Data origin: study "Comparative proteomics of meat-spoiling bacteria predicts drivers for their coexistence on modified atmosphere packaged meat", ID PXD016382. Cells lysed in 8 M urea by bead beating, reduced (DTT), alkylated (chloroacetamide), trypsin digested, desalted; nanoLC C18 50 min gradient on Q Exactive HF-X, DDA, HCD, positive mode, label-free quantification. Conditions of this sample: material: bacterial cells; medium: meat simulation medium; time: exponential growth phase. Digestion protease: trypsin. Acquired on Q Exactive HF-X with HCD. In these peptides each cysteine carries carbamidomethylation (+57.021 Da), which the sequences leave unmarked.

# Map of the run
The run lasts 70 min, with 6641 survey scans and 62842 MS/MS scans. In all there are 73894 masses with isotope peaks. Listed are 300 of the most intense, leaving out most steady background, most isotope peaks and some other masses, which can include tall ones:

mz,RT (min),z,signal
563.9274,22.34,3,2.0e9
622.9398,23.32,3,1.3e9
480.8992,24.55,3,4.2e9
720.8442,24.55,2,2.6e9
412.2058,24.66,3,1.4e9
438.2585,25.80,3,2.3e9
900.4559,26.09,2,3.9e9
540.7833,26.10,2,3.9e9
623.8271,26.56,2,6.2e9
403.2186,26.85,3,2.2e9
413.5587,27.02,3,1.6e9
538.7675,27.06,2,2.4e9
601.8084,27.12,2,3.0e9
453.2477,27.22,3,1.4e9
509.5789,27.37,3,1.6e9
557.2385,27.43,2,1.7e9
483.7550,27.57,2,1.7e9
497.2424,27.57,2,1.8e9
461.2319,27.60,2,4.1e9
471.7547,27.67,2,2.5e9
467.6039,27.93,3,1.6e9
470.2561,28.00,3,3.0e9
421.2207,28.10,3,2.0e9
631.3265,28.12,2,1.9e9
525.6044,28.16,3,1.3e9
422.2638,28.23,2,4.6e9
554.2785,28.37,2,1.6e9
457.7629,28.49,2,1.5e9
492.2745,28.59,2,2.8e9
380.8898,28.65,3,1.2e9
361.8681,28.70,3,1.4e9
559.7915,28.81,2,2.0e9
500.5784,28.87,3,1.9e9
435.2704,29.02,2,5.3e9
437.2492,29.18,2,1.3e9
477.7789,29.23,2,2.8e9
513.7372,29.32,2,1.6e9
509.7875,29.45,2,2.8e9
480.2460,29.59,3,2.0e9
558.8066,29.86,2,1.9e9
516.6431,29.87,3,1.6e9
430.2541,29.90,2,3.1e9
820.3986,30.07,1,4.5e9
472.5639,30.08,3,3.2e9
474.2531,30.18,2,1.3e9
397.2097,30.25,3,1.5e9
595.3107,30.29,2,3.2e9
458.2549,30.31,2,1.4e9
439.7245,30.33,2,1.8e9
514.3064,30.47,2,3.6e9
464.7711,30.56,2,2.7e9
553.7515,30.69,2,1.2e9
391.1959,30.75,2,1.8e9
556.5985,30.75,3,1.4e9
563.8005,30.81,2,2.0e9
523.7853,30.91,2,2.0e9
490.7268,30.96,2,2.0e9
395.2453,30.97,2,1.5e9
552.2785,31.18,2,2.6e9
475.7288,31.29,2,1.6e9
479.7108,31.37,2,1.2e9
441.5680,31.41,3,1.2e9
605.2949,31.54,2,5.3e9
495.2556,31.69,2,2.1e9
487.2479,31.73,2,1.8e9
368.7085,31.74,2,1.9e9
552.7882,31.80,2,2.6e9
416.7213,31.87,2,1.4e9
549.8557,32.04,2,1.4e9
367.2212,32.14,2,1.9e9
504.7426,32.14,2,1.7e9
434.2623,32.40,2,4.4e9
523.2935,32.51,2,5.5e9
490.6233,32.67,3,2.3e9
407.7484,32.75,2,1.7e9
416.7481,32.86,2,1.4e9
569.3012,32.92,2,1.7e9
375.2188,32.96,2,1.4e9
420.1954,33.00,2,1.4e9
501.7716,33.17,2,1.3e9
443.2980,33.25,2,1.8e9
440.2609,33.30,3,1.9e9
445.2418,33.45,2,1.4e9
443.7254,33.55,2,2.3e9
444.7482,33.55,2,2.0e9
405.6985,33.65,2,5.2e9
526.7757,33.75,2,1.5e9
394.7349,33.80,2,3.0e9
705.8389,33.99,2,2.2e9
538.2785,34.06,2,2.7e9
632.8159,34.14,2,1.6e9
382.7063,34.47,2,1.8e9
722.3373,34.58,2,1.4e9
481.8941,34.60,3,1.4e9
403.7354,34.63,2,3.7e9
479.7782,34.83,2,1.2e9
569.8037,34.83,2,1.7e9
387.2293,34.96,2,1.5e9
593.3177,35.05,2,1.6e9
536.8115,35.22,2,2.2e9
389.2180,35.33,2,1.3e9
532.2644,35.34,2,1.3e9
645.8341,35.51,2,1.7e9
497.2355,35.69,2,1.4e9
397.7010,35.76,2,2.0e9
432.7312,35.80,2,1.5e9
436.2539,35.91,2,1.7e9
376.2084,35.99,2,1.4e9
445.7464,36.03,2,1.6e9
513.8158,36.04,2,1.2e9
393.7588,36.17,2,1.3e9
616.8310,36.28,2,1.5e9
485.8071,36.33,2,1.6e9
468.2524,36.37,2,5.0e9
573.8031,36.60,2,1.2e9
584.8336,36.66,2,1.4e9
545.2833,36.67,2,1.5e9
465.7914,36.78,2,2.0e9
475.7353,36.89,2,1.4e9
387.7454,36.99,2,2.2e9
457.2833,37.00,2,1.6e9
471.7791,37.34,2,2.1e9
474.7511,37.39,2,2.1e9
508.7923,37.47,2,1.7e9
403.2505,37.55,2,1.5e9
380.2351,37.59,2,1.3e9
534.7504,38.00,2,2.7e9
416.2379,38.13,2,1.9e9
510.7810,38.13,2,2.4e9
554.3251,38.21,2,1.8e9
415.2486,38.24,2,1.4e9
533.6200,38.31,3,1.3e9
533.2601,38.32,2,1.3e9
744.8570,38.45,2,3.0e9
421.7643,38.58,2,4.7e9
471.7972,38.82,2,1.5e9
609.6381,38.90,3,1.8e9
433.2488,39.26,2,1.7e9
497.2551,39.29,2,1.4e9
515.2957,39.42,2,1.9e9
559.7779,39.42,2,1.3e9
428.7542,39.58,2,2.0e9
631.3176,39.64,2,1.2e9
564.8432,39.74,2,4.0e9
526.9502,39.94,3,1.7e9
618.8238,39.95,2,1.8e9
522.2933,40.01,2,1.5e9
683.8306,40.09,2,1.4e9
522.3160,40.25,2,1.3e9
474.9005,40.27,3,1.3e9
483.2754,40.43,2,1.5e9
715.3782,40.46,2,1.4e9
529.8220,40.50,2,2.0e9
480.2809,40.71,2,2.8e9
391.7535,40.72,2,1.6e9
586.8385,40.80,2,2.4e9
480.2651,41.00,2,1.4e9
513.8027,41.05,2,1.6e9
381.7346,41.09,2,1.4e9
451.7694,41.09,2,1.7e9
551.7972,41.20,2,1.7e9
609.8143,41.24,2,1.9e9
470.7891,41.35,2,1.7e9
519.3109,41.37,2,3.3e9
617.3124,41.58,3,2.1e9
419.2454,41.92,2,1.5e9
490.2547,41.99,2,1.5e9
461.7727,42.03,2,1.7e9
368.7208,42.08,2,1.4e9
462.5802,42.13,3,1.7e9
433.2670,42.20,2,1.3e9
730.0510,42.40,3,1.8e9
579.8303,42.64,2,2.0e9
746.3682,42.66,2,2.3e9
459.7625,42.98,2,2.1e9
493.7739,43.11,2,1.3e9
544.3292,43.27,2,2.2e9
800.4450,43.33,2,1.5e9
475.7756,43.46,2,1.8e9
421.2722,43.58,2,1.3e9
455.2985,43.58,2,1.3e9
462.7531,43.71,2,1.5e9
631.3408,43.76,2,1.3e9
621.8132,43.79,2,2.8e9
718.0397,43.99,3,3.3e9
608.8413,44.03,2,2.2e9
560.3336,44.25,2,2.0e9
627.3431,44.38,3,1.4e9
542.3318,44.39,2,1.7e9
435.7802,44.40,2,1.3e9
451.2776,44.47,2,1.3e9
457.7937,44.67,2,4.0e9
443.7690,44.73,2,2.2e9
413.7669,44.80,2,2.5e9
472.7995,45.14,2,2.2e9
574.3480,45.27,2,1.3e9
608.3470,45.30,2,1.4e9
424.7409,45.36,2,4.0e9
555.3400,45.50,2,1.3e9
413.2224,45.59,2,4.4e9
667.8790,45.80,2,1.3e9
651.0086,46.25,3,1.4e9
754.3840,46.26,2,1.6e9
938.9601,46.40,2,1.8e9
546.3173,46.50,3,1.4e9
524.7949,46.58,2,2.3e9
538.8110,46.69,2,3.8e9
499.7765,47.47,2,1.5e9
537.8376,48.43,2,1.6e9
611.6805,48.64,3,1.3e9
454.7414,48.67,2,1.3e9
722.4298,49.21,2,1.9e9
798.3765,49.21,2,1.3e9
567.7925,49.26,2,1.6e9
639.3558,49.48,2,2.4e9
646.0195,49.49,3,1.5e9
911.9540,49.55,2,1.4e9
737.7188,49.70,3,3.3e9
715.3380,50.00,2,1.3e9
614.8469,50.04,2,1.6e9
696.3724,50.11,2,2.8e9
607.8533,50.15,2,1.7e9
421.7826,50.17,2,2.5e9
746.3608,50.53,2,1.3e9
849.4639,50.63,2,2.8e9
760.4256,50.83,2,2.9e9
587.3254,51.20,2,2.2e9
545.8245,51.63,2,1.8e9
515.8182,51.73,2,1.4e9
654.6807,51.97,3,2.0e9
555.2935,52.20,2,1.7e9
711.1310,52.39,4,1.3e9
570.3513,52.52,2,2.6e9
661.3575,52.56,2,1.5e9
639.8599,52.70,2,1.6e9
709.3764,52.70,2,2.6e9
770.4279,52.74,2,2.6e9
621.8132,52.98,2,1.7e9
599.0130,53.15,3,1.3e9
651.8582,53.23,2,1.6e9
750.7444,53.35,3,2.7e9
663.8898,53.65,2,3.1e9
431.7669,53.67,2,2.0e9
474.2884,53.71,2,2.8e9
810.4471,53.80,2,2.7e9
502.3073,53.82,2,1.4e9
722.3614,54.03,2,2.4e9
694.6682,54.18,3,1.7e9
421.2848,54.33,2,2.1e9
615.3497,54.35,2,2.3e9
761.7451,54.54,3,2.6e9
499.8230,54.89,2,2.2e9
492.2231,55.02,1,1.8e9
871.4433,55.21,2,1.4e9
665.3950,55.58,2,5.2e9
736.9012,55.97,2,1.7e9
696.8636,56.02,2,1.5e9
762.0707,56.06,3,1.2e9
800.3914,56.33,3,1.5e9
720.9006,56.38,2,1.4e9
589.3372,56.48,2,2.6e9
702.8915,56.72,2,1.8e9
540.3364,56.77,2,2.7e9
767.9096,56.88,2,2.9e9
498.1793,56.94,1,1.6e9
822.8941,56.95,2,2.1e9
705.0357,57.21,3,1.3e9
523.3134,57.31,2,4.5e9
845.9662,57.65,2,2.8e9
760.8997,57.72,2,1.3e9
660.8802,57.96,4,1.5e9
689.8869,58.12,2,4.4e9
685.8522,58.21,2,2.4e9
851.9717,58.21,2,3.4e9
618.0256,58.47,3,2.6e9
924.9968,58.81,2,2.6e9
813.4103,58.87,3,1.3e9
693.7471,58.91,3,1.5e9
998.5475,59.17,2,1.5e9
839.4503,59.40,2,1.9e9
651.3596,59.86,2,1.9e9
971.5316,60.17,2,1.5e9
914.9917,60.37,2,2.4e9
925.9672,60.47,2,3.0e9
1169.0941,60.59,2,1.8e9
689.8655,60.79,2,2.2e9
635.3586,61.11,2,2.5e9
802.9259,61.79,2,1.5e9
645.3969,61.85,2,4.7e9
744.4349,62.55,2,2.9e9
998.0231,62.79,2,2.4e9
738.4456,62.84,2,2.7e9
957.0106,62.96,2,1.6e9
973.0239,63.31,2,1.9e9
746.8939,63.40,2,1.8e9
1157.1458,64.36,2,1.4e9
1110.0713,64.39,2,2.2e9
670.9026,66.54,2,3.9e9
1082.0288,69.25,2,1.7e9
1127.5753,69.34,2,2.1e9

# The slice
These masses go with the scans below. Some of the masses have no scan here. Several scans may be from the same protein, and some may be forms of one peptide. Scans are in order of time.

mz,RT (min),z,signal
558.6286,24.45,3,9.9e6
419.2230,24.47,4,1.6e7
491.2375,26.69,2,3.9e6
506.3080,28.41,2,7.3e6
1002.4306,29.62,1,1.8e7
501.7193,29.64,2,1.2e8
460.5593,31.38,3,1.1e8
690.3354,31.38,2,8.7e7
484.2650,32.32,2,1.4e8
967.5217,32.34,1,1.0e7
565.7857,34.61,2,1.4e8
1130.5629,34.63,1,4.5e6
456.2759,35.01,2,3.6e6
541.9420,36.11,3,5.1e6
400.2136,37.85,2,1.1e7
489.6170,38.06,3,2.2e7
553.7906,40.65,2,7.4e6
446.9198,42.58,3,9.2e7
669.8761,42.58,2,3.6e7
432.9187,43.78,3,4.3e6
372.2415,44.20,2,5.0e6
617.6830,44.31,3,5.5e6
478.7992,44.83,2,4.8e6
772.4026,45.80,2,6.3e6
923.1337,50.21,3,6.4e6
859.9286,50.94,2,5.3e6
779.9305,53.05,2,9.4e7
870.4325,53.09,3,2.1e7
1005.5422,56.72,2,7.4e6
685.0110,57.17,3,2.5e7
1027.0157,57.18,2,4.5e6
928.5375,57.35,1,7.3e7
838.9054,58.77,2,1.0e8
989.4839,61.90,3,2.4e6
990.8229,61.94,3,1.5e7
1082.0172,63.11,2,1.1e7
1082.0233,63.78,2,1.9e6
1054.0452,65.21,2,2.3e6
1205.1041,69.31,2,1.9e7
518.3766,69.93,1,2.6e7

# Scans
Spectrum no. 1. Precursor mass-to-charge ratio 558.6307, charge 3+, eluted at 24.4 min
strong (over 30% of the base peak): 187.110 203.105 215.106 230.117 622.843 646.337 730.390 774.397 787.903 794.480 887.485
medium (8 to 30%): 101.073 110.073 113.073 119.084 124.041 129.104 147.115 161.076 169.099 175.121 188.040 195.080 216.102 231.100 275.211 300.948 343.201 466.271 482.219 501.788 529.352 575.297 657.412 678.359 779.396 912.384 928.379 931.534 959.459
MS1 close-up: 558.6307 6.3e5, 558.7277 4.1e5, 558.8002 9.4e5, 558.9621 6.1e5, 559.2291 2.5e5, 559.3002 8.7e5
Best match: VDSQNQAHHQLIQR
Chance of being right: 99%
Alternative assignments: nothing close
Source protein: GNAT family N-acetyltransferase (RAK27_07090, A0AAW9JY39)
Labelled peaks: 101.073 is immonium Q, 110.073 is immonium H, 175.121 is y1, 187.110 is a2, 215.106 is b2, 466.271 is y7++, 501.788 is y8++, 529.352 is y4, 622.843 is y10++, 657.412 is y5, 678.359 is y11-NH3++, 730.390 is y12++, 779.396 is y13-NH3++, 787.903 is y13++, 794.480 is y6, 931.534 is y7

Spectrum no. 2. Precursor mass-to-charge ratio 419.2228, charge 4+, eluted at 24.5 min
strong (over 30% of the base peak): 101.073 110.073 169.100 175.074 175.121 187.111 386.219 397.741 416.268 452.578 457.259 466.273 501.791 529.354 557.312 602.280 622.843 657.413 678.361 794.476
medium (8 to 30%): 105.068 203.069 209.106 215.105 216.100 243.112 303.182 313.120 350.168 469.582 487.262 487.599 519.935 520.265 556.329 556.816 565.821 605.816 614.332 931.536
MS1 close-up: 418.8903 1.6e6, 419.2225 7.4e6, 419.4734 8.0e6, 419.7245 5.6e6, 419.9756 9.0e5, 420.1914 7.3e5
Same neutral mass as scan 1, at another charge and at about the same time. Shared peaks include that scan's y1, y4, y5, y6, y7, y7++, y8++ and y10++.
Best match: VDSQNQAHHQLIQR
Chance of being right: 99%
Alternative assignments: nothing close
Source protein: GNAT family N-acetyltransferase (RAK27_07090, A0AAW9JY39)
Labelled peaks: 101.073 is immonium Q, 110.073 is immonium H, 175.074 is internal-DS-CO, 175.121 is y1, 187.111 is a2, 203.069 is internal-DS, 209.106 is internal-AH, 215.105 is b2, 216.100 is internal-SQ, 243.112 is internal-QN, 303.182 is y2, 397.741 is y6++, 416.268 is y3, 466.273 is y7++, 487.262 is y12+++, 487.599 is y12+++ M+1, 501.791 is y8++, 529.354 is y4, 557.312 is y9-NH3++, 565.821 is y9++, 614.332 is y10-NH3++, 622.843 is y10++, 657.413 is y5, 678.361 is y11-NH3++, 794.476 is y6, 931.536 is y7
Probably mixed in: RPGSM[Oxidation]GPVAPNR (3+, m/z 418.89): 386.219 is y3, 457.259 is y4, 556.329 is y5, 602.280 is b6

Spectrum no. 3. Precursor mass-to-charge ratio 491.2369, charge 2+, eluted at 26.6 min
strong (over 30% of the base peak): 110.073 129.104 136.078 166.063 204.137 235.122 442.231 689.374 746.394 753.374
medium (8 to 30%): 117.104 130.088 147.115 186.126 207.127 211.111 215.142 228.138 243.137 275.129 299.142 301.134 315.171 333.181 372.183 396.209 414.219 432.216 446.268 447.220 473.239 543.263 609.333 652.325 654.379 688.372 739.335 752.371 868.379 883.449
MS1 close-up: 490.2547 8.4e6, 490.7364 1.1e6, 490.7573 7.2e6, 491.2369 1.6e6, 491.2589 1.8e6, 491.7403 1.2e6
Best match: IEADYQDK
Chance of being right: 90%
Alternative assignments: nothing close
Source protein: GNAT family N-acetyltransferase (RAK27_07090, A0AAW9JY39)
Labelled peaks: 130.088 is y1-NH3, 136.078 is immonium Y, 147.115 is y1, 215.142 is a2, 243.137 is b2, 372.183 is y3-H2O, 739.335 is y6, 868.379 is y7

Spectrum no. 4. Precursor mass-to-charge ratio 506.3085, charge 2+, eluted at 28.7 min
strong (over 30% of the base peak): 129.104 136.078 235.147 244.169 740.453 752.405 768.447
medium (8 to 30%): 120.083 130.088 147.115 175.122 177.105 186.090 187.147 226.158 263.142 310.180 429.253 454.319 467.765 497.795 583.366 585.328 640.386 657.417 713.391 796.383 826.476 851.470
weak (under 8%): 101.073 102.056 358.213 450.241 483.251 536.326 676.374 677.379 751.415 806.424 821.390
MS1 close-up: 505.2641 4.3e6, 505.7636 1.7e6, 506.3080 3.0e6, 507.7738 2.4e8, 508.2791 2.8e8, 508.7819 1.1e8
Best match: RIAIEGQPK
Chance of being right: 99%
Alternative assignments: nothing close
Source protein: Serine hydroxymethyltransferase (glyA, A0AAW9JP78)
Labelled peaks: 101.073 is immonium Q, 102.056 is immonium E, 129.104 is y1-H2O, 130.088 is y1-NH3, 147.115 is y1, 226.158 is y2-H2O, 244.169 is y2, 429.253 is y4, 454.319 is b4, 497.795 is parent-NH3++, 583.366 is b5, 640.386 is b6, 740.453 is a7, 751.415 is b7-NH3, 768.447 is b7

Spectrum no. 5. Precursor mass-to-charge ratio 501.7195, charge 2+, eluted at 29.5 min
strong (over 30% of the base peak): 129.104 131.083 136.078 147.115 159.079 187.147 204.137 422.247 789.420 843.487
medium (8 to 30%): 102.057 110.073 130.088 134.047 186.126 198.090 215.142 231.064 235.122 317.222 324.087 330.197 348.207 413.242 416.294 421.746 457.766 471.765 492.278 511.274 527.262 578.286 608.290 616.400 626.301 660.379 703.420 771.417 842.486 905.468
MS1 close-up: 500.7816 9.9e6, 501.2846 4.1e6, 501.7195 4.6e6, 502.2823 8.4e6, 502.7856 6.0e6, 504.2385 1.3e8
Best match: HPLYDEND
Chance of being right: 99%
Alternative assignments: nothing close
Source protein: Serine hydroxymethyltransferase (glyA, A0AAW9JP78)
Labelled peaks: 102.057 is immonium E, 110.073 is immonium H, 134.047 is y1, 136.078 is immonium Y, 231.064 is y2-NH3, 235.122 is b2, 330.197 is b3-H2O, 348.207 is b3, 511.274 is b4, 608.290 is b5-H2O, 626.301 is b5

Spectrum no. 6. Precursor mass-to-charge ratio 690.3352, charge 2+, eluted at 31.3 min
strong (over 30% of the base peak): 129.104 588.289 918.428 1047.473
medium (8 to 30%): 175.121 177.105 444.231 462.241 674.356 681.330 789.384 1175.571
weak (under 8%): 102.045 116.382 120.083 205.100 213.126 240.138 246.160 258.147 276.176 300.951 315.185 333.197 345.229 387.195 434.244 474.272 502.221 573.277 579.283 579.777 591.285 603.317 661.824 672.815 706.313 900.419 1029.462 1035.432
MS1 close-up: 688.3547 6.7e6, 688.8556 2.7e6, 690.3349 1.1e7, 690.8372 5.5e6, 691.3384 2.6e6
Best match: GFKEEDAEEVAR
Chance of being right: 99%
Alternative assignments: nothing close
Source protein: Serine hydroxymethyltransferase (glyA, A0AAW9JP78)
Labelled peaks: 120.083 is immonium F, 175.121 is y1, 177.105 is a2, 205.100 is b2, 240.138 is internal-KE-H2O, 246.160 is y2, 258.147 is internal-KE, 276.176 is internal-FK, 315.185 is b3-H2O, 333.197 is b3, 345.229 is y3, 387.195 is internal-KEE, 434.244 is a4, 444.231 is b4-H2O, 462.241 is b4, 474.272 is y4, 502.221 is internal-KEED, 573.277 is b5-H2O, 579.283 is y10-H2O++, 579.777 is y10-NH3++, 588.289 is y10++, 591.285 is b5, 603.317 is y5, 661.824 is y11++, 674.356 is y6, 681.330 is parent-H2O++, 706.313 is b6, 789.384 is y7, 900.419 is y8-H2O, 918.428 is y8, 1029.462 is y9-H2O, 1035.432 is b9, 1047.473 is y9, 1175.571 is y10

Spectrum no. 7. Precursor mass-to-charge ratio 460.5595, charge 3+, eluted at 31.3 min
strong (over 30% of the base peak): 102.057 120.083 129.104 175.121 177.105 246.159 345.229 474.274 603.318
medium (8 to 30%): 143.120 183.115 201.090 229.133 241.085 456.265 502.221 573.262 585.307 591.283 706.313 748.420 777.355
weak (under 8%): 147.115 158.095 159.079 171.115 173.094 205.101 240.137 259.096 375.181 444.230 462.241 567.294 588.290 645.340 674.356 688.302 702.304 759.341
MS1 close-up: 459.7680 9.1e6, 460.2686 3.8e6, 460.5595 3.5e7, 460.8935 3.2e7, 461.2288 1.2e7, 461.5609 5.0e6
The same neutral mass as scan 6, in a different charge state and at about the same time. Shared peaks include that scan's b6, y1, y2, y3, y4, y5, y6 and y10++.
Best match: GFKEEDAEEVAR
Chance of being right: 99%
Alternative assignments: nothing close
Source protein: Serine hydroxymethyltransferase (glyA, A0AAW9JP78)
Labelled peaks: 102.057 is immonium E, 120.083 is immonium F, 143.120 is internal-VA-CO, 158.095 is y1-NH3, 171.115 is internal-VA, 173.094 is internal-AE-CO, 175.121 is y1, 177.105 is a2, 201.090 is internal-AE, 205.101 is b2, 229.133 is y2-NH3, 241.085 is internal-EE-H2O, 246.159 is y2, 259.096 is internal-EE, 345.229 is y3, 444.230 is b4-H2O, 456.265 is y4-H2O, 462.241 is b4, 474.274 is y4, 502.221 is internal-KEED, 585.307 is y5-H2O, 588.290 is y10++, 591.283 is b5, 603.318 is y5, 674.356 is y6, 688.302 is b6-H2O, 706.313 is b6, 759.341 is b7-H2O, 777.355 is b7

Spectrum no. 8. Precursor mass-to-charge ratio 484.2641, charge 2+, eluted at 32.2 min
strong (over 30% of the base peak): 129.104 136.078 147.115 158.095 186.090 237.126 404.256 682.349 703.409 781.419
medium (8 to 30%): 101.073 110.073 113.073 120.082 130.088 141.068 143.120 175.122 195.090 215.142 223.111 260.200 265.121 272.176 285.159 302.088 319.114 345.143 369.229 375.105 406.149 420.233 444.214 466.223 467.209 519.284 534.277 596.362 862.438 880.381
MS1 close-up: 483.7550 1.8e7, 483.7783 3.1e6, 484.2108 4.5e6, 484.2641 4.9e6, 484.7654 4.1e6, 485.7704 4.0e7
Best match: TYSEQVIK
Chance of being right: 90%
Alternative assignments: nothing close
Source protein: Serine hydroxymethyltransferase (glyA, A0AAW9JP78)
Labelled peaks: 130.088 is y1-NH3, 136.078 is immonium Y, 147.115 is y1, 237.126 is a2, 260.200 is y2, 265.121 is b2, 345.143 is internal-SEQ, 703.409 is y6

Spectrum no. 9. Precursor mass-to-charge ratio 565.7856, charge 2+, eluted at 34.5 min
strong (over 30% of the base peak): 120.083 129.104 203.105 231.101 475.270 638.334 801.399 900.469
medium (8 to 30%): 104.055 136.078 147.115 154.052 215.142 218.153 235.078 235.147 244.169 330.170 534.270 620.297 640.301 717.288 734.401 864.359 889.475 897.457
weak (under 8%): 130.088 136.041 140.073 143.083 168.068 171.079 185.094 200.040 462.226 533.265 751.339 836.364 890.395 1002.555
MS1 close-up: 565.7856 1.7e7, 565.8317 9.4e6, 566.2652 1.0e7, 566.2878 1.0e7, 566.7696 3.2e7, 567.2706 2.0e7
Best match: TEVYYGGVSR
Chance of being right: 90%
Alternative assignments: nothing close
Source protein: PepSY domain-containing protein (RAK27_15650, A0AAW9JTB5)
Labelled peaks: 136.078 is immonium Y, 203.105 is a2, 231.101 is b2, 330.170 is b3, 475.270 is y5, 638.334 is y6, 801.399 is y7, 900.469 is y8

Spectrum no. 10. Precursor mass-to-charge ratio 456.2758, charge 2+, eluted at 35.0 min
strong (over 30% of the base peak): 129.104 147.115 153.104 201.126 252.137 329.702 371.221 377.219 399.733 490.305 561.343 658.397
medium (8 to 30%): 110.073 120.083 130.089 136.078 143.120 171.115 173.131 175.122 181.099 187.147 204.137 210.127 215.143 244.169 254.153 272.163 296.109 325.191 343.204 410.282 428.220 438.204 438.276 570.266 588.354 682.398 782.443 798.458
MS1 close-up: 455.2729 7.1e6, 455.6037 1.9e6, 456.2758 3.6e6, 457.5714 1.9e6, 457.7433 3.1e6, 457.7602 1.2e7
Best match: IGT[Dehydrated]PAITTR
Chance of being right: 90%
Alternative assignments: nothing close
Source protein: Serine hydroxymethyltransferase (glyA, A0AAW9JP78)
Labelled peaks: 143.120 is a2, 153.104 is b2-H2O, 171.115 is b2, 175.122 is y1, 181.099 is internal-T[Dehydrated]P, 187.147 is internal-IT-CO, 215.143 is internal-IT, 252.137 is internal-T[Dehydrated]PA, 254.153 is b3, 329.702 is y6++, 371.221 is y7++, 377.219 is y3, 399.733 is y8++, 490.305 is y4, 561.343 is y5, 658.397 is y6, 798.458 is y8

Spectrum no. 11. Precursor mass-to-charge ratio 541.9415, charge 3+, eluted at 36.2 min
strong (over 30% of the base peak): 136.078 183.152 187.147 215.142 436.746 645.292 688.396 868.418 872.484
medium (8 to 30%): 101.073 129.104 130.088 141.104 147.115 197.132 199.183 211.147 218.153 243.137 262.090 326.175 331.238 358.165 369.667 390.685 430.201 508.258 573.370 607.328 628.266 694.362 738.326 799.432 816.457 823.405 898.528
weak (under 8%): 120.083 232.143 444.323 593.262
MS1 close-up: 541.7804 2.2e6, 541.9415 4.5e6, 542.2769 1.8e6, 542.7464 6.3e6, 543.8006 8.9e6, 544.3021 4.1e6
Best match: TNKDDAYQDELIAK
Chance of being right: 99%
Alternative assignments: nothing close
Source protein: Beta-lactamase (bla, A0AAW9K0Q3)
Labelled peaks: 101.073 is immonium Q, 129.104 is y1-H2O, 130.088 is y1-NH3, 136.078 is immonium Y, 147.115 is y1, 218.153 is y2, 331.238 is y3, 358.165 is internal-DEL, 430.201 is internal-KDDA, 444.323 is y4, 573.370 is y5, 628.266 is b6-NH3, 645.292 is b6, 688.396 is y6, 799.432 is y7-NH3, 816.457 is y7
Probably mixed in: M[Oxidation]NESVFEGR (2+, m/z 542.75): 232.143 is y2, 262.090 is b2, 508.258 is y4, 607.328 is y5, 694.362 is y6, 823.405 is y7

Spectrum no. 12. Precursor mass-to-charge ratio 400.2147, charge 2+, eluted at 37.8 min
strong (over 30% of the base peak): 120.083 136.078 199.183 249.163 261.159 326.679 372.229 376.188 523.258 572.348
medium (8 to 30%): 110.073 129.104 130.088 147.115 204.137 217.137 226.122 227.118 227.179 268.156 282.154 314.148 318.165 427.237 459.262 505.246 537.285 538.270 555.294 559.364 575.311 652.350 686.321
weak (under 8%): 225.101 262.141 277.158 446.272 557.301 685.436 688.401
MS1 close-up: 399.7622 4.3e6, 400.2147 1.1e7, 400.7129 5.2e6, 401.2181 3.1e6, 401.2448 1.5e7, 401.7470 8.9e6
Best match: FPQISHA
Chance of being right: 99%
Alternative assignments: nothing close
Source protein: GNAT family N-acetyltransferase (RAK27_07090, A0AAW9JY39)
Labelled peaks: 110.073 is immonium H, 120.083 is immonium F, 217.137 is a2, 227.118 is y2, 314.148 is y3, 318.165 is y6-NH3++, 326.679 is y6++, 427.237 is y4, 537.285 is y5-H2O, 538.270 is y5-NH3, 555.294 is y5, 652.350 is y6

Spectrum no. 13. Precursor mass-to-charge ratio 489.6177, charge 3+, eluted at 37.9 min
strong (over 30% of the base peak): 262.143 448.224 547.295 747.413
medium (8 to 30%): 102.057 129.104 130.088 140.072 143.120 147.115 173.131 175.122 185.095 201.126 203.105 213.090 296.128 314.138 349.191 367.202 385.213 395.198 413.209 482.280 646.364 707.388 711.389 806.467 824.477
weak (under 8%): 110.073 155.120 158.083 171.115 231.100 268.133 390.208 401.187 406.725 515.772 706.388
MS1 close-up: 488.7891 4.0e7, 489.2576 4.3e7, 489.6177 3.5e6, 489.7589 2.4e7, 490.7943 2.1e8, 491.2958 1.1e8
Best match: KVIHGDEILDTVK
Chance of being right: 60%
Alternative assignments: nothing close
Source protein: PepSY domain-containing protein (RAK27_15650, A0AAW9JTB5), if the peptide is right
Labelled peaks: 110.073 is immonium H, 129.104 is y1-H2O, 130.088 is y1-NH3, 147.115 is y1, 390.208 is b7++

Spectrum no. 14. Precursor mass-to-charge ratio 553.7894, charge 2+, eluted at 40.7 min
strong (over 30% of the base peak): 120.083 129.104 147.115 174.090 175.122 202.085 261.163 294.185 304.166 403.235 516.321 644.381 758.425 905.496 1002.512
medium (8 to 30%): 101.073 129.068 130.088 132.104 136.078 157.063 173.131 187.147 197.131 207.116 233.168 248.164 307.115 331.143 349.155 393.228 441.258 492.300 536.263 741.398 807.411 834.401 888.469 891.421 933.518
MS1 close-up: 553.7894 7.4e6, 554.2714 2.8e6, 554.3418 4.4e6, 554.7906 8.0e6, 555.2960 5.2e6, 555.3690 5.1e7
Best match: NSFNQLVER
Chance of being right: 99%
Alternative assignments: nothing close
Source protein: GNAT family N-acetyltransferase (RAK27_07090, A0AAW9JY39)
Labelled peaks: 101.073 is immonium Q, 120.083 is immonium F, 174.090 is a2, 175.122 is y1, 202.085 is b2, 304.166 is y2, 331.143 is b3-H2O, 349.155 is b3, 403.235 is y3, 516.321 is y4, 644.381 is y5, 741.398 is y6-NH3, 758.425 is y6, 888.469 is y7-NH3, 905.496 is y7

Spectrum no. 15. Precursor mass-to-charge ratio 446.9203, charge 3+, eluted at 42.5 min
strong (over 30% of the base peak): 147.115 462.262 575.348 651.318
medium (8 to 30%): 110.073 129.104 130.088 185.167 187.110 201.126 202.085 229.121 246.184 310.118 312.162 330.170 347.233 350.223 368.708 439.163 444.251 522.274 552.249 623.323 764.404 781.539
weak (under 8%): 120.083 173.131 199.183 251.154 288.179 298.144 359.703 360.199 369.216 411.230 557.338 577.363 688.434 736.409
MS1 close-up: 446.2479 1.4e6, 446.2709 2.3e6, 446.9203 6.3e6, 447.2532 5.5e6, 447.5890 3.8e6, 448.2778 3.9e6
Best match: VIHGDEILDTVK
Chance of being right: 99%
Alternative assignments: nothing close
Source protein: PepSY domain-containing protein (RAK27_15650, A0AAW9JTB5)
Labelled peaks: 110.073 is immonium H, 129.104 is y1-H2O, 130.088 is y1-NH3, 147.115 is y1, 173.131 is internal-TV-CO, 185.167 is a2, 201.126 is internal-TV, 229.121 is internal-LD, 246.184 is y2, 251.154 is internal-IH, 288.179 is y5++, 310.118 is internal-HGD, 312.162 is internal-LDT-H2O, 330.170 is internal-LDT, 347.233 is y3, 350.223 is b3, 439.163 is internal-HGDE, 444.251 is y4-H2O, 462.262 is y4, 522.274 is b5, 557.338 is y5-H2O, 575.348 is y5, 623.323 is a6, 651.318 is b6, 688.434 is y6, 736.409 is a7, 764.404 is b7

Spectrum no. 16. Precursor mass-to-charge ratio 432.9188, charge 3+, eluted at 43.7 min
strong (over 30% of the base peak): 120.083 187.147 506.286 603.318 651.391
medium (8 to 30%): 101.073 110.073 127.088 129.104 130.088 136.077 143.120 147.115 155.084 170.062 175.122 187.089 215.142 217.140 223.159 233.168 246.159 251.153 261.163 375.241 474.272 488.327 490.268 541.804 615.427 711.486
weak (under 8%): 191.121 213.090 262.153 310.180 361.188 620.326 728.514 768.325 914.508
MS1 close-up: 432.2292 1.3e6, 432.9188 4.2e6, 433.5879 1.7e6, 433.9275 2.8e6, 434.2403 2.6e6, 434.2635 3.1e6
Best match: TLAPDKLTFYK
Chance of being right: 99%
Alternative assignments: nothing close
Source protein: Beta-lactamase (bla, A0AAW9K0Q3)
Labelled peaks: 120.083 is immonium F, 129.104 is y1-H2O, 130.088 is y1-NH3, 136.077 is immonium Y, 147.115 is y1, 187.147 is a2, 213.090 is internal-PD, 215.142 is b2, 310.180 is y2, 506.286 is y8++, 541.804 is y9++, 914.508 is y7

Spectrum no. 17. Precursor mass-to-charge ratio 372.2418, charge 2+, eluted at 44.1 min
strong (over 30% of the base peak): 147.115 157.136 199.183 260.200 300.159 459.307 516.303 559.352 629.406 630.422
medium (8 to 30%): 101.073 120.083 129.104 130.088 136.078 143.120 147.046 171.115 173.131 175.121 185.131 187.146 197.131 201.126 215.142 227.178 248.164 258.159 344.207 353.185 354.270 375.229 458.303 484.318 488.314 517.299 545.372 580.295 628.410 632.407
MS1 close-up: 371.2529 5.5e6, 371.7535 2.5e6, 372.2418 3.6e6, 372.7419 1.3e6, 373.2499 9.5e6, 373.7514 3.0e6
Best match: AIALDLK
Chance of being right: 80%
Alternative assignments: ALAIDLK - 5%; ALLADIK - 5%
Source protein: Beta-lactamase (bla, A0AAW9K0Q3)
Labelled peaks (first sequence): 129.104 is y1-H2O, 130.088 is y1-NH3, 147.115 is y1, 157.136 is a2, 185.131 is b2, 260.200 is y2, 300.159 is internal-ALD, 375.229 is y3, 488.314 is y4, 559.352 is y5

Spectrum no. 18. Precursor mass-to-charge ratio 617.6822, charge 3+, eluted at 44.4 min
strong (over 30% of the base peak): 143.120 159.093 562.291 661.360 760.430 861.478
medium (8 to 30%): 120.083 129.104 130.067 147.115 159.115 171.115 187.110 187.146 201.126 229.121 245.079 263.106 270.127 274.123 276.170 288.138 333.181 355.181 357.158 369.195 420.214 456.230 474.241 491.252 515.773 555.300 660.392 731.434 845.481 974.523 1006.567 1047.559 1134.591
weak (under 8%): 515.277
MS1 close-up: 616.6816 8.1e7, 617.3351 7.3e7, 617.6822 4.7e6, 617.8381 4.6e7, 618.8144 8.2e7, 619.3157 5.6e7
Best match: unknown

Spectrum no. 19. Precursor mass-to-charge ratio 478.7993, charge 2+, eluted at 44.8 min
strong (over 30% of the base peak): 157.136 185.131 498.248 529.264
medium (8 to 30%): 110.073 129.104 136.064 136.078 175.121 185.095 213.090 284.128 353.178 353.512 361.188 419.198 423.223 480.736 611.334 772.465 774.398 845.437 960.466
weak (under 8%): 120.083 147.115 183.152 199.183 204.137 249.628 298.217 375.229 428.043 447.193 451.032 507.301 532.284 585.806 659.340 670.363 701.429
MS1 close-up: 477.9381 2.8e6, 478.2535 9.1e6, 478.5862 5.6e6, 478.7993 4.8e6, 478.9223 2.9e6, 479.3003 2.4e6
Best match: ALAGGLVLDK
Chance of being right: 75%
Alternative assignments: nothing close
Source protein: Beta-lactamase (bla, A0AAW9K0Q3), if the peptide is right
Labelled peaks: 129.104 is y1-H2O, 147.115 is y1, 157.136 is a2, 185.131 is b2, 375.229 is y3, 701.429 is y7, 772.465 is y8

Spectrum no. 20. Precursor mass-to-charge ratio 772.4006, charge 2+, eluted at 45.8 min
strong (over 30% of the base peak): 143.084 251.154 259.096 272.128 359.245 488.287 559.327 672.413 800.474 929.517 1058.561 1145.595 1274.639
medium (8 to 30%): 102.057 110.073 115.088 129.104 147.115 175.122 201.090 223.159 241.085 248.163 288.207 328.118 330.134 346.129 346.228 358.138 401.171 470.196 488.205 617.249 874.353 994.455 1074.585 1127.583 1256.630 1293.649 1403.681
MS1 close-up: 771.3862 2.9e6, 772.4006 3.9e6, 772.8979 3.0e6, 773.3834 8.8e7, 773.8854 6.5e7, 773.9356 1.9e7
Best match: no peptide assigned

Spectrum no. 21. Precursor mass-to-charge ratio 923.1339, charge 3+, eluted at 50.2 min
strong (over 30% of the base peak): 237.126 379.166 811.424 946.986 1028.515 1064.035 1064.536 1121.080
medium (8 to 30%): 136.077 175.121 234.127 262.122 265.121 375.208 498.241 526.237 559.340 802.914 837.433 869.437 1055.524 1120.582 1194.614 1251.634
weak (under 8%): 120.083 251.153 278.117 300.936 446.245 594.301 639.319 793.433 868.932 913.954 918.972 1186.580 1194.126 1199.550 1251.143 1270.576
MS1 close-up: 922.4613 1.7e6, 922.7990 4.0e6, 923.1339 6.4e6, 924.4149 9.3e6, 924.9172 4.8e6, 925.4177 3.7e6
Best match: TYNFIAYGVDPTTEKIDYDEVRR with an M+2 precursor
Chance of being right: 99%
Alternative assignments: nothing close
Source protein: Serine hydroxymethyltransferase (glyA, A0AAW9JP78)
Labelled peaks: 120.083 is immonium F, 136.077 is immonium Y, 175.121 is y1, 234.127 is internal-NF-CO, 237.126 is a2, 262.122 is internal-NF, 265.121 is b2, 278.117 is internal-YN, 375.208 is internal-NFI, 379.166 is b3, 446.245 is internal-NFIA, 498.241 is a4, 526.237 is b4, 559.340 is y4, 639.319 is b5, 802.914 is y13-NH3++, 811.424 is y13++, 837.433 is y6, 868.932 is y14++, 869.437 is y14++ M+1, 946.986 is y16++, 1028.515 is y17++, 1055.524 is y18-NH3++, 1064.035 is y18++, 1064.536 is y18++ M+1, 1120.582 is y19++, 1121.080 is y19++ M+1, 1251.143 is y21++, 1251.634 is y21++ M+1

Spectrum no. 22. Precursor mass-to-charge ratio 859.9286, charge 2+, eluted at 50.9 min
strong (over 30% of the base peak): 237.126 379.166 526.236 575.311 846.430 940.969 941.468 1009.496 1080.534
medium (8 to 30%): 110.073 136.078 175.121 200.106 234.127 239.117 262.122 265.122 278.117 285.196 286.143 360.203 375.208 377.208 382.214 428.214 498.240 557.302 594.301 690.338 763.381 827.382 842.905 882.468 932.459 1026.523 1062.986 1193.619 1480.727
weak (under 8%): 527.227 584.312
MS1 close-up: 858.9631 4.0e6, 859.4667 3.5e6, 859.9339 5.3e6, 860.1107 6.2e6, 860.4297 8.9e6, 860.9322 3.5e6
Best match: TYNFIAYGVDPTTEK
Chance of being right: 99%
Alternative assignments: nothing close
Source protein: Serine hydroxymethyltransferase (glyA, A0AAW9JP78)
Labelled peaks: 136.078 is immonium Y, 234.127 is internal-NF-CO, 237.126 is a2, 262.122 is internal-NF, 265.122 is b2, 278.117 is internal-YN, 375.208 is internal-NFI, 377.208 is y3, 379.166 is b3, 498.240 is a4, 526.236 is b4, 557.302 is y5-H2O, 575.311 is y5, 690.338 is y6, 846.430 is y8, 1009.496 is y9, 1080.534 is y10, 1193.619 is y11
Probably mixed in: AAGLDVGLPVGQMGNSEVGHTNIGAGR (3+, m/z 859.78): 175.121 is y1, 200.106 is b3, 360.203 is y4, 584.312 is b7, 882.468 is y9

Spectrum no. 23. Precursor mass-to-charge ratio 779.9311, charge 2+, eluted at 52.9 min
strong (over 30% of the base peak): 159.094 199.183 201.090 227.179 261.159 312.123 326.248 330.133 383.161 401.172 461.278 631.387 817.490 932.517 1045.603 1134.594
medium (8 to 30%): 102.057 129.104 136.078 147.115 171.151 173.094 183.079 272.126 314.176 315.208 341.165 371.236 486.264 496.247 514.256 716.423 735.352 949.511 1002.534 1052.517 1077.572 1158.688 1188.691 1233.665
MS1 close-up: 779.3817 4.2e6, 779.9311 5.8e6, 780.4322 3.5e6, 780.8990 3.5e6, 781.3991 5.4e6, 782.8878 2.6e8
Best match: EAEAILDSVGITVNK
Chance of being right: 99%
Alternative assignments: nothing close
Source protein: Serine hydroxymethyltransferase (glyA, A0AAW9JP78)
Labelled peaks: 102.057 is a1, 129.104 is y1-H2O, 147.115 is y1, 173.094 is a2, 183.079 is b2-H2O, 201.090 is b2, 261.159 is y2, 272.126 is internal-AEA, 312.123 is b3-H2O, 314.176 is internal-EAI, 330.133 is b3, 371.236 is internal-VGIT, 383.161 is b4-H2O, 401.172 is b4, 461.278 is y4, 486.264 is a5, 496.247 is b5-H2O, 514.256 is b5, 631.387 is y6, 817.490 is y8, 932.517 is y9, 1045.603 is y10, 1158.688 is y11
Probably mixed in: LIVVGGAGSLYVDPAK (2+, m/z 779.96): 227.179 is b2, 315.208 is y3, 326.248 is b3, 949.511 is y9, 1077.572 is y11, 1134.594 is y12, 1233.665 is y13

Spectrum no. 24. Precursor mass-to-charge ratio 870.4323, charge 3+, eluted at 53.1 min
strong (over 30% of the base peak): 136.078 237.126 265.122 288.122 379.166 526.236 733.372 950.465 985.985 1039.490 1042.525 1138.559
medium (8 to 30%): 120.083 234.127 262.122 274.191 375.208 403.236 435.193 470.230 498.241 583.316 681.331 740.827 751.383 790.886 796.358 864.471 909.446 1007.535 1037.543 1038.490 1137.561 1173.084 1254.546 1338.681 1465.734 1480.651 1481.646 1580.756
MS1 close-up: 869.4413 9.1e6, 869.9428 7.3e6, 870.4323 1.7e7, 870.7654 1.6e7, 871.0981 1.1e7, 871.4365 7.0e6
Relative to scan 22, the neutral mass is about 890.43 Da heavier. Shared peaks include scan 22's b2, b3 and b4. Moved by the same mass: that scan's y5 to 1465.734 (y12 here), y6 to 1580.756 (y13 here).
Best match: TYNFIAYGVDPTTEKIDYDEVR
Chance of being right: 99%
Alternative assignments: nothing close
Source protein: Serine hydroxymethyltransferase (glyA, A0AAW9JP78)
Labelled peaks: 120.083 is immonium F, 136.078 is immonium Y, 234.127 is internal-NF-CO, 237.126 is a2, 262.122 is internal-NF, 265.122 is b2, 274.191 is y2, 375.208 is internal-NFI, 379.166 is b3, 403.236 is y3, 435.193 is internal-YGVD, 498.241 is a4, 526.236 is b4, 681.331 is y5, 733.372 is y12++, 790.886 is y13++, 796.358 is y6, 909.446 is y7, 950.465 is y16++, 985.985 is y17++, 1037.543 is y8, 1042.525 is y18++, 1173.084 is y20++, 1465.734 is y12, 1580.756 is y13

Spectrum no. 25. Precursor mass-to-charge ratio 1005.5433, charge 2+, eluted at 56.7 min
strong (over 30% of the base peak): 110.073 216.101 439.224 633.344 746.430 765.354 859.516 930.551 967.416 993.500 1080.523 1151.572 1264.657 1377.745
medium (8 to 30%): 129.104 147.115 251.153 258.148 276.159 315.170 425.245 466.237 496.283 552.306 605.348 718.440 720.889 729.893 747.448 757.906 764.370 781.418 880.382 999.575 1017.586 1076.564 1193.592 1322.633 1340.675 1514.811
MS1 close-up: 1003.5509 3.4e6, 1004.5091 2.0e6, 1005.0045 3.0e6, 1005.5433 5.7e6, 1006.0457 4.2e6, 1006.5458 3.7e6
Best match: [Gln->pyro-Glu]-QVTLAHIIASPDQTIYEK
Chance of being right: 99%
Alternative assignments: nothing close
Source protein: BMC domain-containing protein (RAK27_04035, A0AAW9JMK6)
Labelled peaks: 110.073 is immonium H, 129.104 is y1-H2O, 147.115 is y1, 251.153 is internal-HI, 258.148 is y2-H2O, 276.159 is y2, 425.245 is b4, 439.224 is y3, 496.283 is b5, 552.306 is y4, 605.348 is a6, 633.344 is b6, 720.889 is b14-H2O++, 729.893 is b14++, 746.430 is b7, 757.906 is y13++, 781.418 is y6, 859.516 is b8, 930.551 is b9, 993.500 is y8, 999.575 is b10-H2O, 1017.586 is b10, 1151.572 is y10, 1264.657 is y11, 1377.745 is y12, 1514.811 is y13

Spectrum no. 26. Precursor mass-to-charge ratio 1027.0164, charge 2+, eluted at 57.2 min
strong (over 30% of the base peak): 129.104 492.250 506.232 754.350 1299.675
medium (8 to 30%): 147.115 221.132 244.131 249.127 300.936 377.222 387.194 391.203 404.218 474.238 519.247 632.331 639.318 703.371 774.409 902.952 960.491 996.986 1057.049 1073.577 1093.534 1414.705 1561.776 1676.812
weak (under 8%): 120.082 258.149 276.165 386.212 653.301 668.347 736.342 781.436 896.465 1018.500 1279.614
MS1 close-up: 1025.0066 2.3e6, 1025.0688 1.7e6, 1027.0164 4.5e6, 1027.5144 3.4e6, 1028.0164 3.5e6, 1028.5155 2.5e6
Best match: TFKDFDPELWAAIDQEK
Chance of being right: 99%
Alternative assignments: nothing close
Source protein: Serine hydroxymethyltransferase (glyA, A0AAW9JP78)
Labelled peaks: 120.082 is immonium F, 129.104 is y1-H2O, 147.115 is y1, 221.132 is a2, 244.131 is internal-KD, 249.127 is b2, 258.149 is y2-H2O, 377.222 is b3, 386.212 is y3-H2O, 387.194 is y3-NH3, 391.203 is internal-FKD, 404.218 is y3, 474.238 is b4-H2O, 492.250 is b4, 506.232 is internal-KDFD, 519.247 is y4, 632.331 is y5, 639.318 is b5, 668.347 is internal-PELWAA, 703.371 is y6, 736.342 is b6-H2O, 754.350 is b6, 774.409 is y7, 902.952 is y15++, 960.491 is y8, 1018.500 is parent-NH3++, 1073.577 is y9, 1093.534 is b9, 1279.614 is b10, 1299.675 is y11, 1414.705 is y12, 1561.776 is y13, 1676.812 is y14

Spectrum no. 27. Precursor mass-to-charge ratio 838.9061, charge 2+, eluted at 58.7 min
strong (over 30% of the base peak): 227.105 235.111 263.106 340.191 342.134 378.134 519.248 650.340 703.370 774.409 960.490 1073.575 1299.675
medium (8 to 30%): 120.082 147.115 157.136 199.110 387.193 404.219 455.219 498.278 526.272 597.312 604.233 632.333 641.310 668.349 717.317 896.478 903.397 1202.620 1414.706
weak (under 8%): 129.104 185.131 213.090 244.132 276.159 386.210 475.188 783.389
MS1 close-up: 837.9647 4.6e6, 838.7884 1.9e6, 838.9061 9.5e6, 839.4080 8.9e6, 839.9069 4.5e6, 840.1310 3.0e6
Against scan 26, this peptide measures about 376.22 Da lighter. The peaks in common include scan 26's y4, y5, y6, y7, y8, y9, y11 and y12. Moved by the same mass: that scan's b6 to 378.134 (b3 here), b9 to 717.317 (b6 here), b10 to 903.397 (b7 here).
Best match: DFDPELWAAIDQEK
Chance of being right: 99%
Alternative assignments: nothing close
Source protein: Serine hydroxymethyltransferase (glyA, A0AAW9JP78)
Labelled peaks: 120.082 is immonium F, 129.104 is y1-H2O, 147.115 is y1, 157.136 is internal-AI-CO, 185.131 is internal-AI, 199.110 is internal-PE-CO, 213.090 is internal-DP, 227.105 is internal-PE, 235.111 is a2, 263.106 is b2, 276.159 is y2, 340.191 is internal-PEL, 342.134 is internal-DPE, 378.134 is b3, 386.210 is y3-H2O, 387.193 is y3-NH3, 404.219 is y3, 455.219 is internal-DPEL, 475.188 is b4, 519.248 is y4, 526.272 is internal-PELW, 597.312 is internal-PELWA, 604.233 is b5, 632.333 is y5, 650.340 is y11++, 668.349 is internal-PELWAA, 703.370 is y6, 717.317 is b6, 774.409 is y7, 903.397 is b7, 960.490 is y8, 1073.575 is y9, 1202.620 is y10, 1299.675 is y11, 1414.706 is y12

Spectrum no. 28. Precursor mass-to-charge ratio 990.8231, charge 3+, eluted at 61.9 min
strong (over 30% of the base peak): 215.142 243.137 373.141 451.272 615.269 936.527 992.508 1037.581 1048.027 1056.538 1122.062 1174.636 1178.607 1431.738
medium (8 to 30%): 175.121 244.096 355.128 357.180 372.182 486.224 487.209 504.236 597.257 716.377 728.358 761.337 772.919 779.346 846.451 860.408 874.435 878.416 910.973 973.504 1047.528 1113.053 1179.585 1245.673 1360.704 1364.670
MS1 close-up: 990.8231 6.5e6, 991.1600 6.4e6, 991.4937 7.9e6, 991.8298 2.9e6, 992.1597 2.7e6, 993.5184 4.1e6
Best match: IEEDQLMQYEFIADAHTGSILDLYR
Chance of being right: 99%
Alternative assignments: nothing close
Source protein: PepSY domain-containing protein (RAK27_15650, A0AAW9JTB5)
Labelled peaks: 175.121 is y1, 215.142 is a2, 243.137 is b2, 244.096 is internal-DQ, 355.128 is internal-EDQ-H2O, 357.180 is internal-DQL, 372.182 is b3, 373.141 is internal-EDQ, 451.272 is y3, 486.224 is internal-EDQL, 487.209 is b4, 597.257 is b5-H2O, 615.269 is b5, 716.377 is y13++, 728.358 is b6, 772.919 is y14++, 846.451 is y15++, 910.973 is y16++, 936.527 is y8, 992.508 is y17++, 1037.581 is y9, 1047.528 is y18-H2O++, 1048.027 is y18-NH3++, 1056.538 is y18++, 1113.053 is y19-H2O++, 1122.062 is y19++, 1174.636 is y10, 1178.607 is y20++, 1245.673 is y11, 1360.704 is y12, 1364.670 is y23++, 1431.738 is y13

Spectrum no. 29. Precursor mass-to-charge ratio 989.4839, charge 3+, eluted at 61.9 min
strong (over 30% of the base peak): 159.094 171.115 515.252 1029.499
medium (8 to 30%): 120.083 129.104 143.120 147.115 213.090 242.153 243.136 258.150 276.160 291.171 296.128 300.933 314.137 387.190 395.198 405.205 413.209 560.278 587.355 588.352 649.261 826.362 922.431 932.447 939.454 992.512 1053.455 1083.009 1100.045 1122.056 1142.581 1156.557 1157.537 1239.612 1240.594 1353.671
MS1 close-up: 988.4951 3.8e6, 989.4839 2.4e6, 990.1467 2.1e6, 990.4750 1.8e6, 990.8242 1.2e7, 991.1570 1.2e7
Best match: unassigned

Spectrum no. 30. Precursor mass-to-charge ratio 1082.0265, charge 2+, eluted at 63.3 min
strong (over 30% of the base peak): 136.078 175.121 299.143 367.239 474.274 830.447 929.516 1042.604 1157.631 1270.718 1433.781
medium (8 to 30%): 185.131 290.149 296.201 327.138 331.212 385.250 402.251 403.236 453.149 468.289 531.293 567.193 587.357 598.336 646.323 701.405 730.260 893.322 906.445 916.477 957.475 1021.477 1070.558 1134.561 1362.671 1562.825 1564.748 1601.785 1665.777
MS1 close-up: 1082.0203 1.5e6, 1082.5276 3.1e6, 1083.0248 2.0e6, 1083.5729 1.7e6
Best match: YYGGCEYIDIVENLAIDR
Chance of being right: 99%
Alternative assignments: nothing close
Source protein: Serine hydroxymethyltransferase (glyA, A0AAW9JP78)
Labelled peaks: 136.078 is immonium Y, 175.121 is y1, 290.149 is y2, 299.143 is a2, 327.138 is b2, 403.236 is y3, 453.149 is internal-CEY, 474.274 is y4, 587.357 is y5, 701.405 is y6, 730.260 is b6, 830.447 is y7, 893.322 is b7, 929.516 is y8, 1042.604 is y9, 1157.631 is y10, 1270.718 is y11, 1433.781 is y12, 1562.825 is y13
Probably mixed in: IALSLTSDDILDM[Oxidation]LDEAGVR (2+, m/z 1082.06): 185.131 is b2, 331.212 is y3, 385.250 is b4, 402.251 is y4, 531.293 is y5, 646.323 is y6, 906.445 is y8, 916.477 is b9, 1021.477 is y9, 1134.561 is y10, 1362.671 is y12, 1665.777 is y15

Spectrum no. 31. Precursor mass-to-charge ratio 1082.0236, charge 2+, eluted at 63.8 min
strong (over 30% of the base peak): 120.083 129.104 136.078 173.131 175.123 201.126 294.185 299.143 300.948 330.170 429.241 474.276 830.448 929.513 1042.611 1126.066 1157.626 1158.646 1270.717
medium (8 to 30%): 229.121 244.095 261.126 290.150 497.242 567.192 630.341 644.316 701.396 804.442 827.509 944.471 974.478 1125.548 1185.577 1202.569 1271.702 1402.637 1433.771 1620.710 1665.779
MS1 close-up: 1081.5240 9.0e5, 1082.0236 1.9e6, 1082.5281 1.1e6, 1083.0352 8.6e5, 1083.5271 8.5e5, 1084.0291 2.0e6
The same precursor as scan 30. Shared peaks include scan 30's y4, y6, y7, y8, y9, y10, y11 and y12.
Best match: YYGGCEYIDIVENLAIDR
Chance of being right: 90%
Alternative assignments: nothing close
Source protein: Serine hydroxymethyltransferase (glyA, A0AAW9JP78)
Labelled peaks: 136.078 is immonium Y, 175.123 is y1, 290.150 is y2, 299.143 is a2, 474.276 is y4, 701.396 is y6, 830.448 is y7, 929.513 is y8, 1042.611 is y9, 1157.626 is y10, 1270.717 is y11, 1433.771 is y12

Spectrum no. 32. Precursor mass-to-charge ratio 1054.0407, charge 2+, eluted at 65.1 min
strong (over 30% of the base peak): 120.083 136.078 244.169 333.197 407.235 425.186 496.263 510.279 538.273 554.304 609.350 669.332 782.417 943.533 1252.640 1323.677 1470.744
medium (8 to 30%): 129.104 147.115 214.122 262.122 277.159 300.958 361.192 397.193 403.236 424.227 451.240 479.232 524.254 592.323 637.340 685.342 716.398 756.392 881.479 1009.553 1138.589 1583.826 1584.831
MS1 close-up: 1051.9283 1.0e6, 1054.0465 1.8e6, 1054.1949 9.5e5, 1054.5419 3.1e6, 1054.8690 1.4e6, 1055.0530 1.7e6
Best match: VGGFYLFANEQVLDFYPK
Chance of being right: 99%
Alternative assignments: nothing close
Source protein: GNAT family N-acetyltransferase (RAK27_07090, A0AAW9JY39)
Labelled peaks: 120.083 is immonium F, 129.104 is a2, 136.078 is immonium Y, 147.115 is y1, 214.122 is b3, 244.169 is y2, 262.122 is internal-GGF, 277.159 is internal-YL, 333.197 is a4, 361.192 is b4, 407.235 is y3, 424.227 is internal-FYL, 425.186 is internal-GGFY, 496.263 is a5, 524.254 is b5, 554.304 is y4, 609.350 is a6, 637.340 is b6, 669.332 is y5, 782.417 is y6, 881.479 is y7, 1009.553 is y8, 1138.589 is y9, 1252.640 is y10, 1323.677 is y11, 1470.744 is y12, 1583.826 is y13, 1584.831 is y13 M+1

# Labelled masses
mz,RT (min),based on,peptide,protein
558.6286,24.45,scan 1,VDSQNQAHHQLIQR,GNAT family N-acetyltransferase (A0AAW9JY39)
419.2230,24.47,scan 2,VDSQNQAHHQLIQR,GNAT family N-acetyltransferase (A0AAW9JY39)
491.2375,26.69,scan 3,IEADYQDK,GNAT family N-acetyltransferase (A0AAW9JY39)
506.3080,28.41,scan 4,RIAIEGQPK,glyA
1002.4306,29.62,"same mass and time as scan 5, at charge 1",HPLYDEND,glyA
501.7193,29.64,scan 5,HPLYDEND,glyA
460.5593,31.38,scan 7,GFKEEDAEEVAR,glyA
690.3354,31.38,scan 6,GFKEEDAEEVAR,glyA
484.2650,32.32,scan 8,TYSEQVIK,glyA
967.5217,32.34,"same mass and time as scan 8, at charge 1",TYSEQVIK,glyA
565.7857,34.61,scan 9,TEVYYGGVSR,PepSY domain-containing protein (A0AAW9JTB5)
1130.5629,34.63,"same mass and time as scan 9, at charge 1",TEVYYGGVSR,PepSY domain-containing protein (A0AAW9JTB5)
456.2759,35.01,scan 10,IGT[Dehydrated]PAITTR,glyA
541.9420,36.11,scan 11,TNKDDAYQDELIAK,bla
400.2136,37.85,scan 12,FPQISHA,GNAT family N-acetyltransferase (A0AAW9JY39)
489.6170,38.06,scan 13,KVIHGDEILDTVK (uncertain),"PepSY domain-containing protein (A0AAW9JTB5), if the peptide is right"
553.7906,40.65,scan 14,NSFNQLVER,GNAT family N-acetyltransferase (A0AAW9JY39)
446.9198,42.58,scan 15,VIHGDEILDTVK,PepSY domain-containing protein (A0AAW9JTB5)
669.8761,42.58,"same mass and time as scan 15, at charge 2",VIHGDEILDTVK,PepSY domain-containing protein (A0AAW9JTB5)
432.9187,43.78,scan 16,TLAPDKLTFYK,bla
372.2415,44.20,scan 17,AIALDLK (I or L uncertain),bla
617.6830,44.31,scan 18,unassigned,-
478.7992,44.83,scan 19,ALAGGLVLDK (uncertain),"bla, if the peptide is right"
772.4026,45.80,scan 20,unassigned,-
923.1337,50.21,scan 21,TYNFIAYGVDPTTEKIDYDEVRR with an M+2 precursor,glyA
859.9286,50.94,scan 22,TYNFIAYGVDPTTEK,glyA
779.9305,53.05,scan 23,EAEAILDSVGITVNK,glyA
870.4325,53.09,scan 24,TYNFIAYGVDPTTEKIDYDEVR,glyA
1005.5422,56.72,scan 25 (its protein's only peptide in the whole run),[Gln->pyro-Glu]-QVTLAHIIASPDQTIYEK,BMC domain-containing protein (A0AAW9JMK6) (rests on one peptide)
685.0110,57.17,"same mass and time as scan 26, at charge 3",TFKDFDPELWAAIDQEK,glyA
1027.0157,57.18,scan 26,TFKDFDPELWAAIDQEK,glyA
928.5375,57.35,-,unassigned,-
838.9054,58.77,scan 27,DFDPELWAAIDQEK,glyA
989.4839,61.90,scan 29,unassigned,-
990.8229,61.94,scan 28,IEEDQLMQYEFIADAHTGSILDLYR,PepSY domain-containing protein (A0AAW9JTB5)
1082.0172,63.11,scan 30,YYGGCEYIDIVENLAIDR,glyA
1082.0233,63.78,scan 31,YYGGCEYIDIVENLAIDR,glyA
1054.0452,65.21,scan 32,VGGFYLFANEQVLDFYPK,GNAT family N-acetyltransferase (A0AAW9JY39)
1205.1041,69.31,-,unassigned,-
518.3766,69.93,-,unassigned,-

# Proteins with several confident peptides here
- Scans 1, 2, 3, 12, 14 and 32: 5 peptides of GNAT family N-acetyltransferase (RAK27_07090, A0AAW9JY39). These scans cover residues 18-26, 101-126, 155-168 and 290-296 of its 296 residues.
- Scans 4, 5, 6, 7, 8, 10, 21, 22, 23, 24, 26, 27, 30 and 31: 12 peptides of Serine hydroxymethyltransferase (glyA, A0AAW9JP78). These scans cover residues 2-18, 59-76, 134-164, 279-286, 325-339, 357-377 and 406-413 of its 413 residues.
- Scans 9, 15 and 28: 3 peptides of PepSY domain-containing protein (RAK27_15650, A0AAW9JTB5). These scans cover residues 38-49 and 77-111 of its 112 residues. Scan 13 may belong here too.
- Scans 11, 16 and 17: 3 peptides of Beta-lactamase (bla, A0AAW9K0Q3). These scans cover residues 194-200, 207-217 and 275-288 of its 299 residues. Scan 19 may belong here too.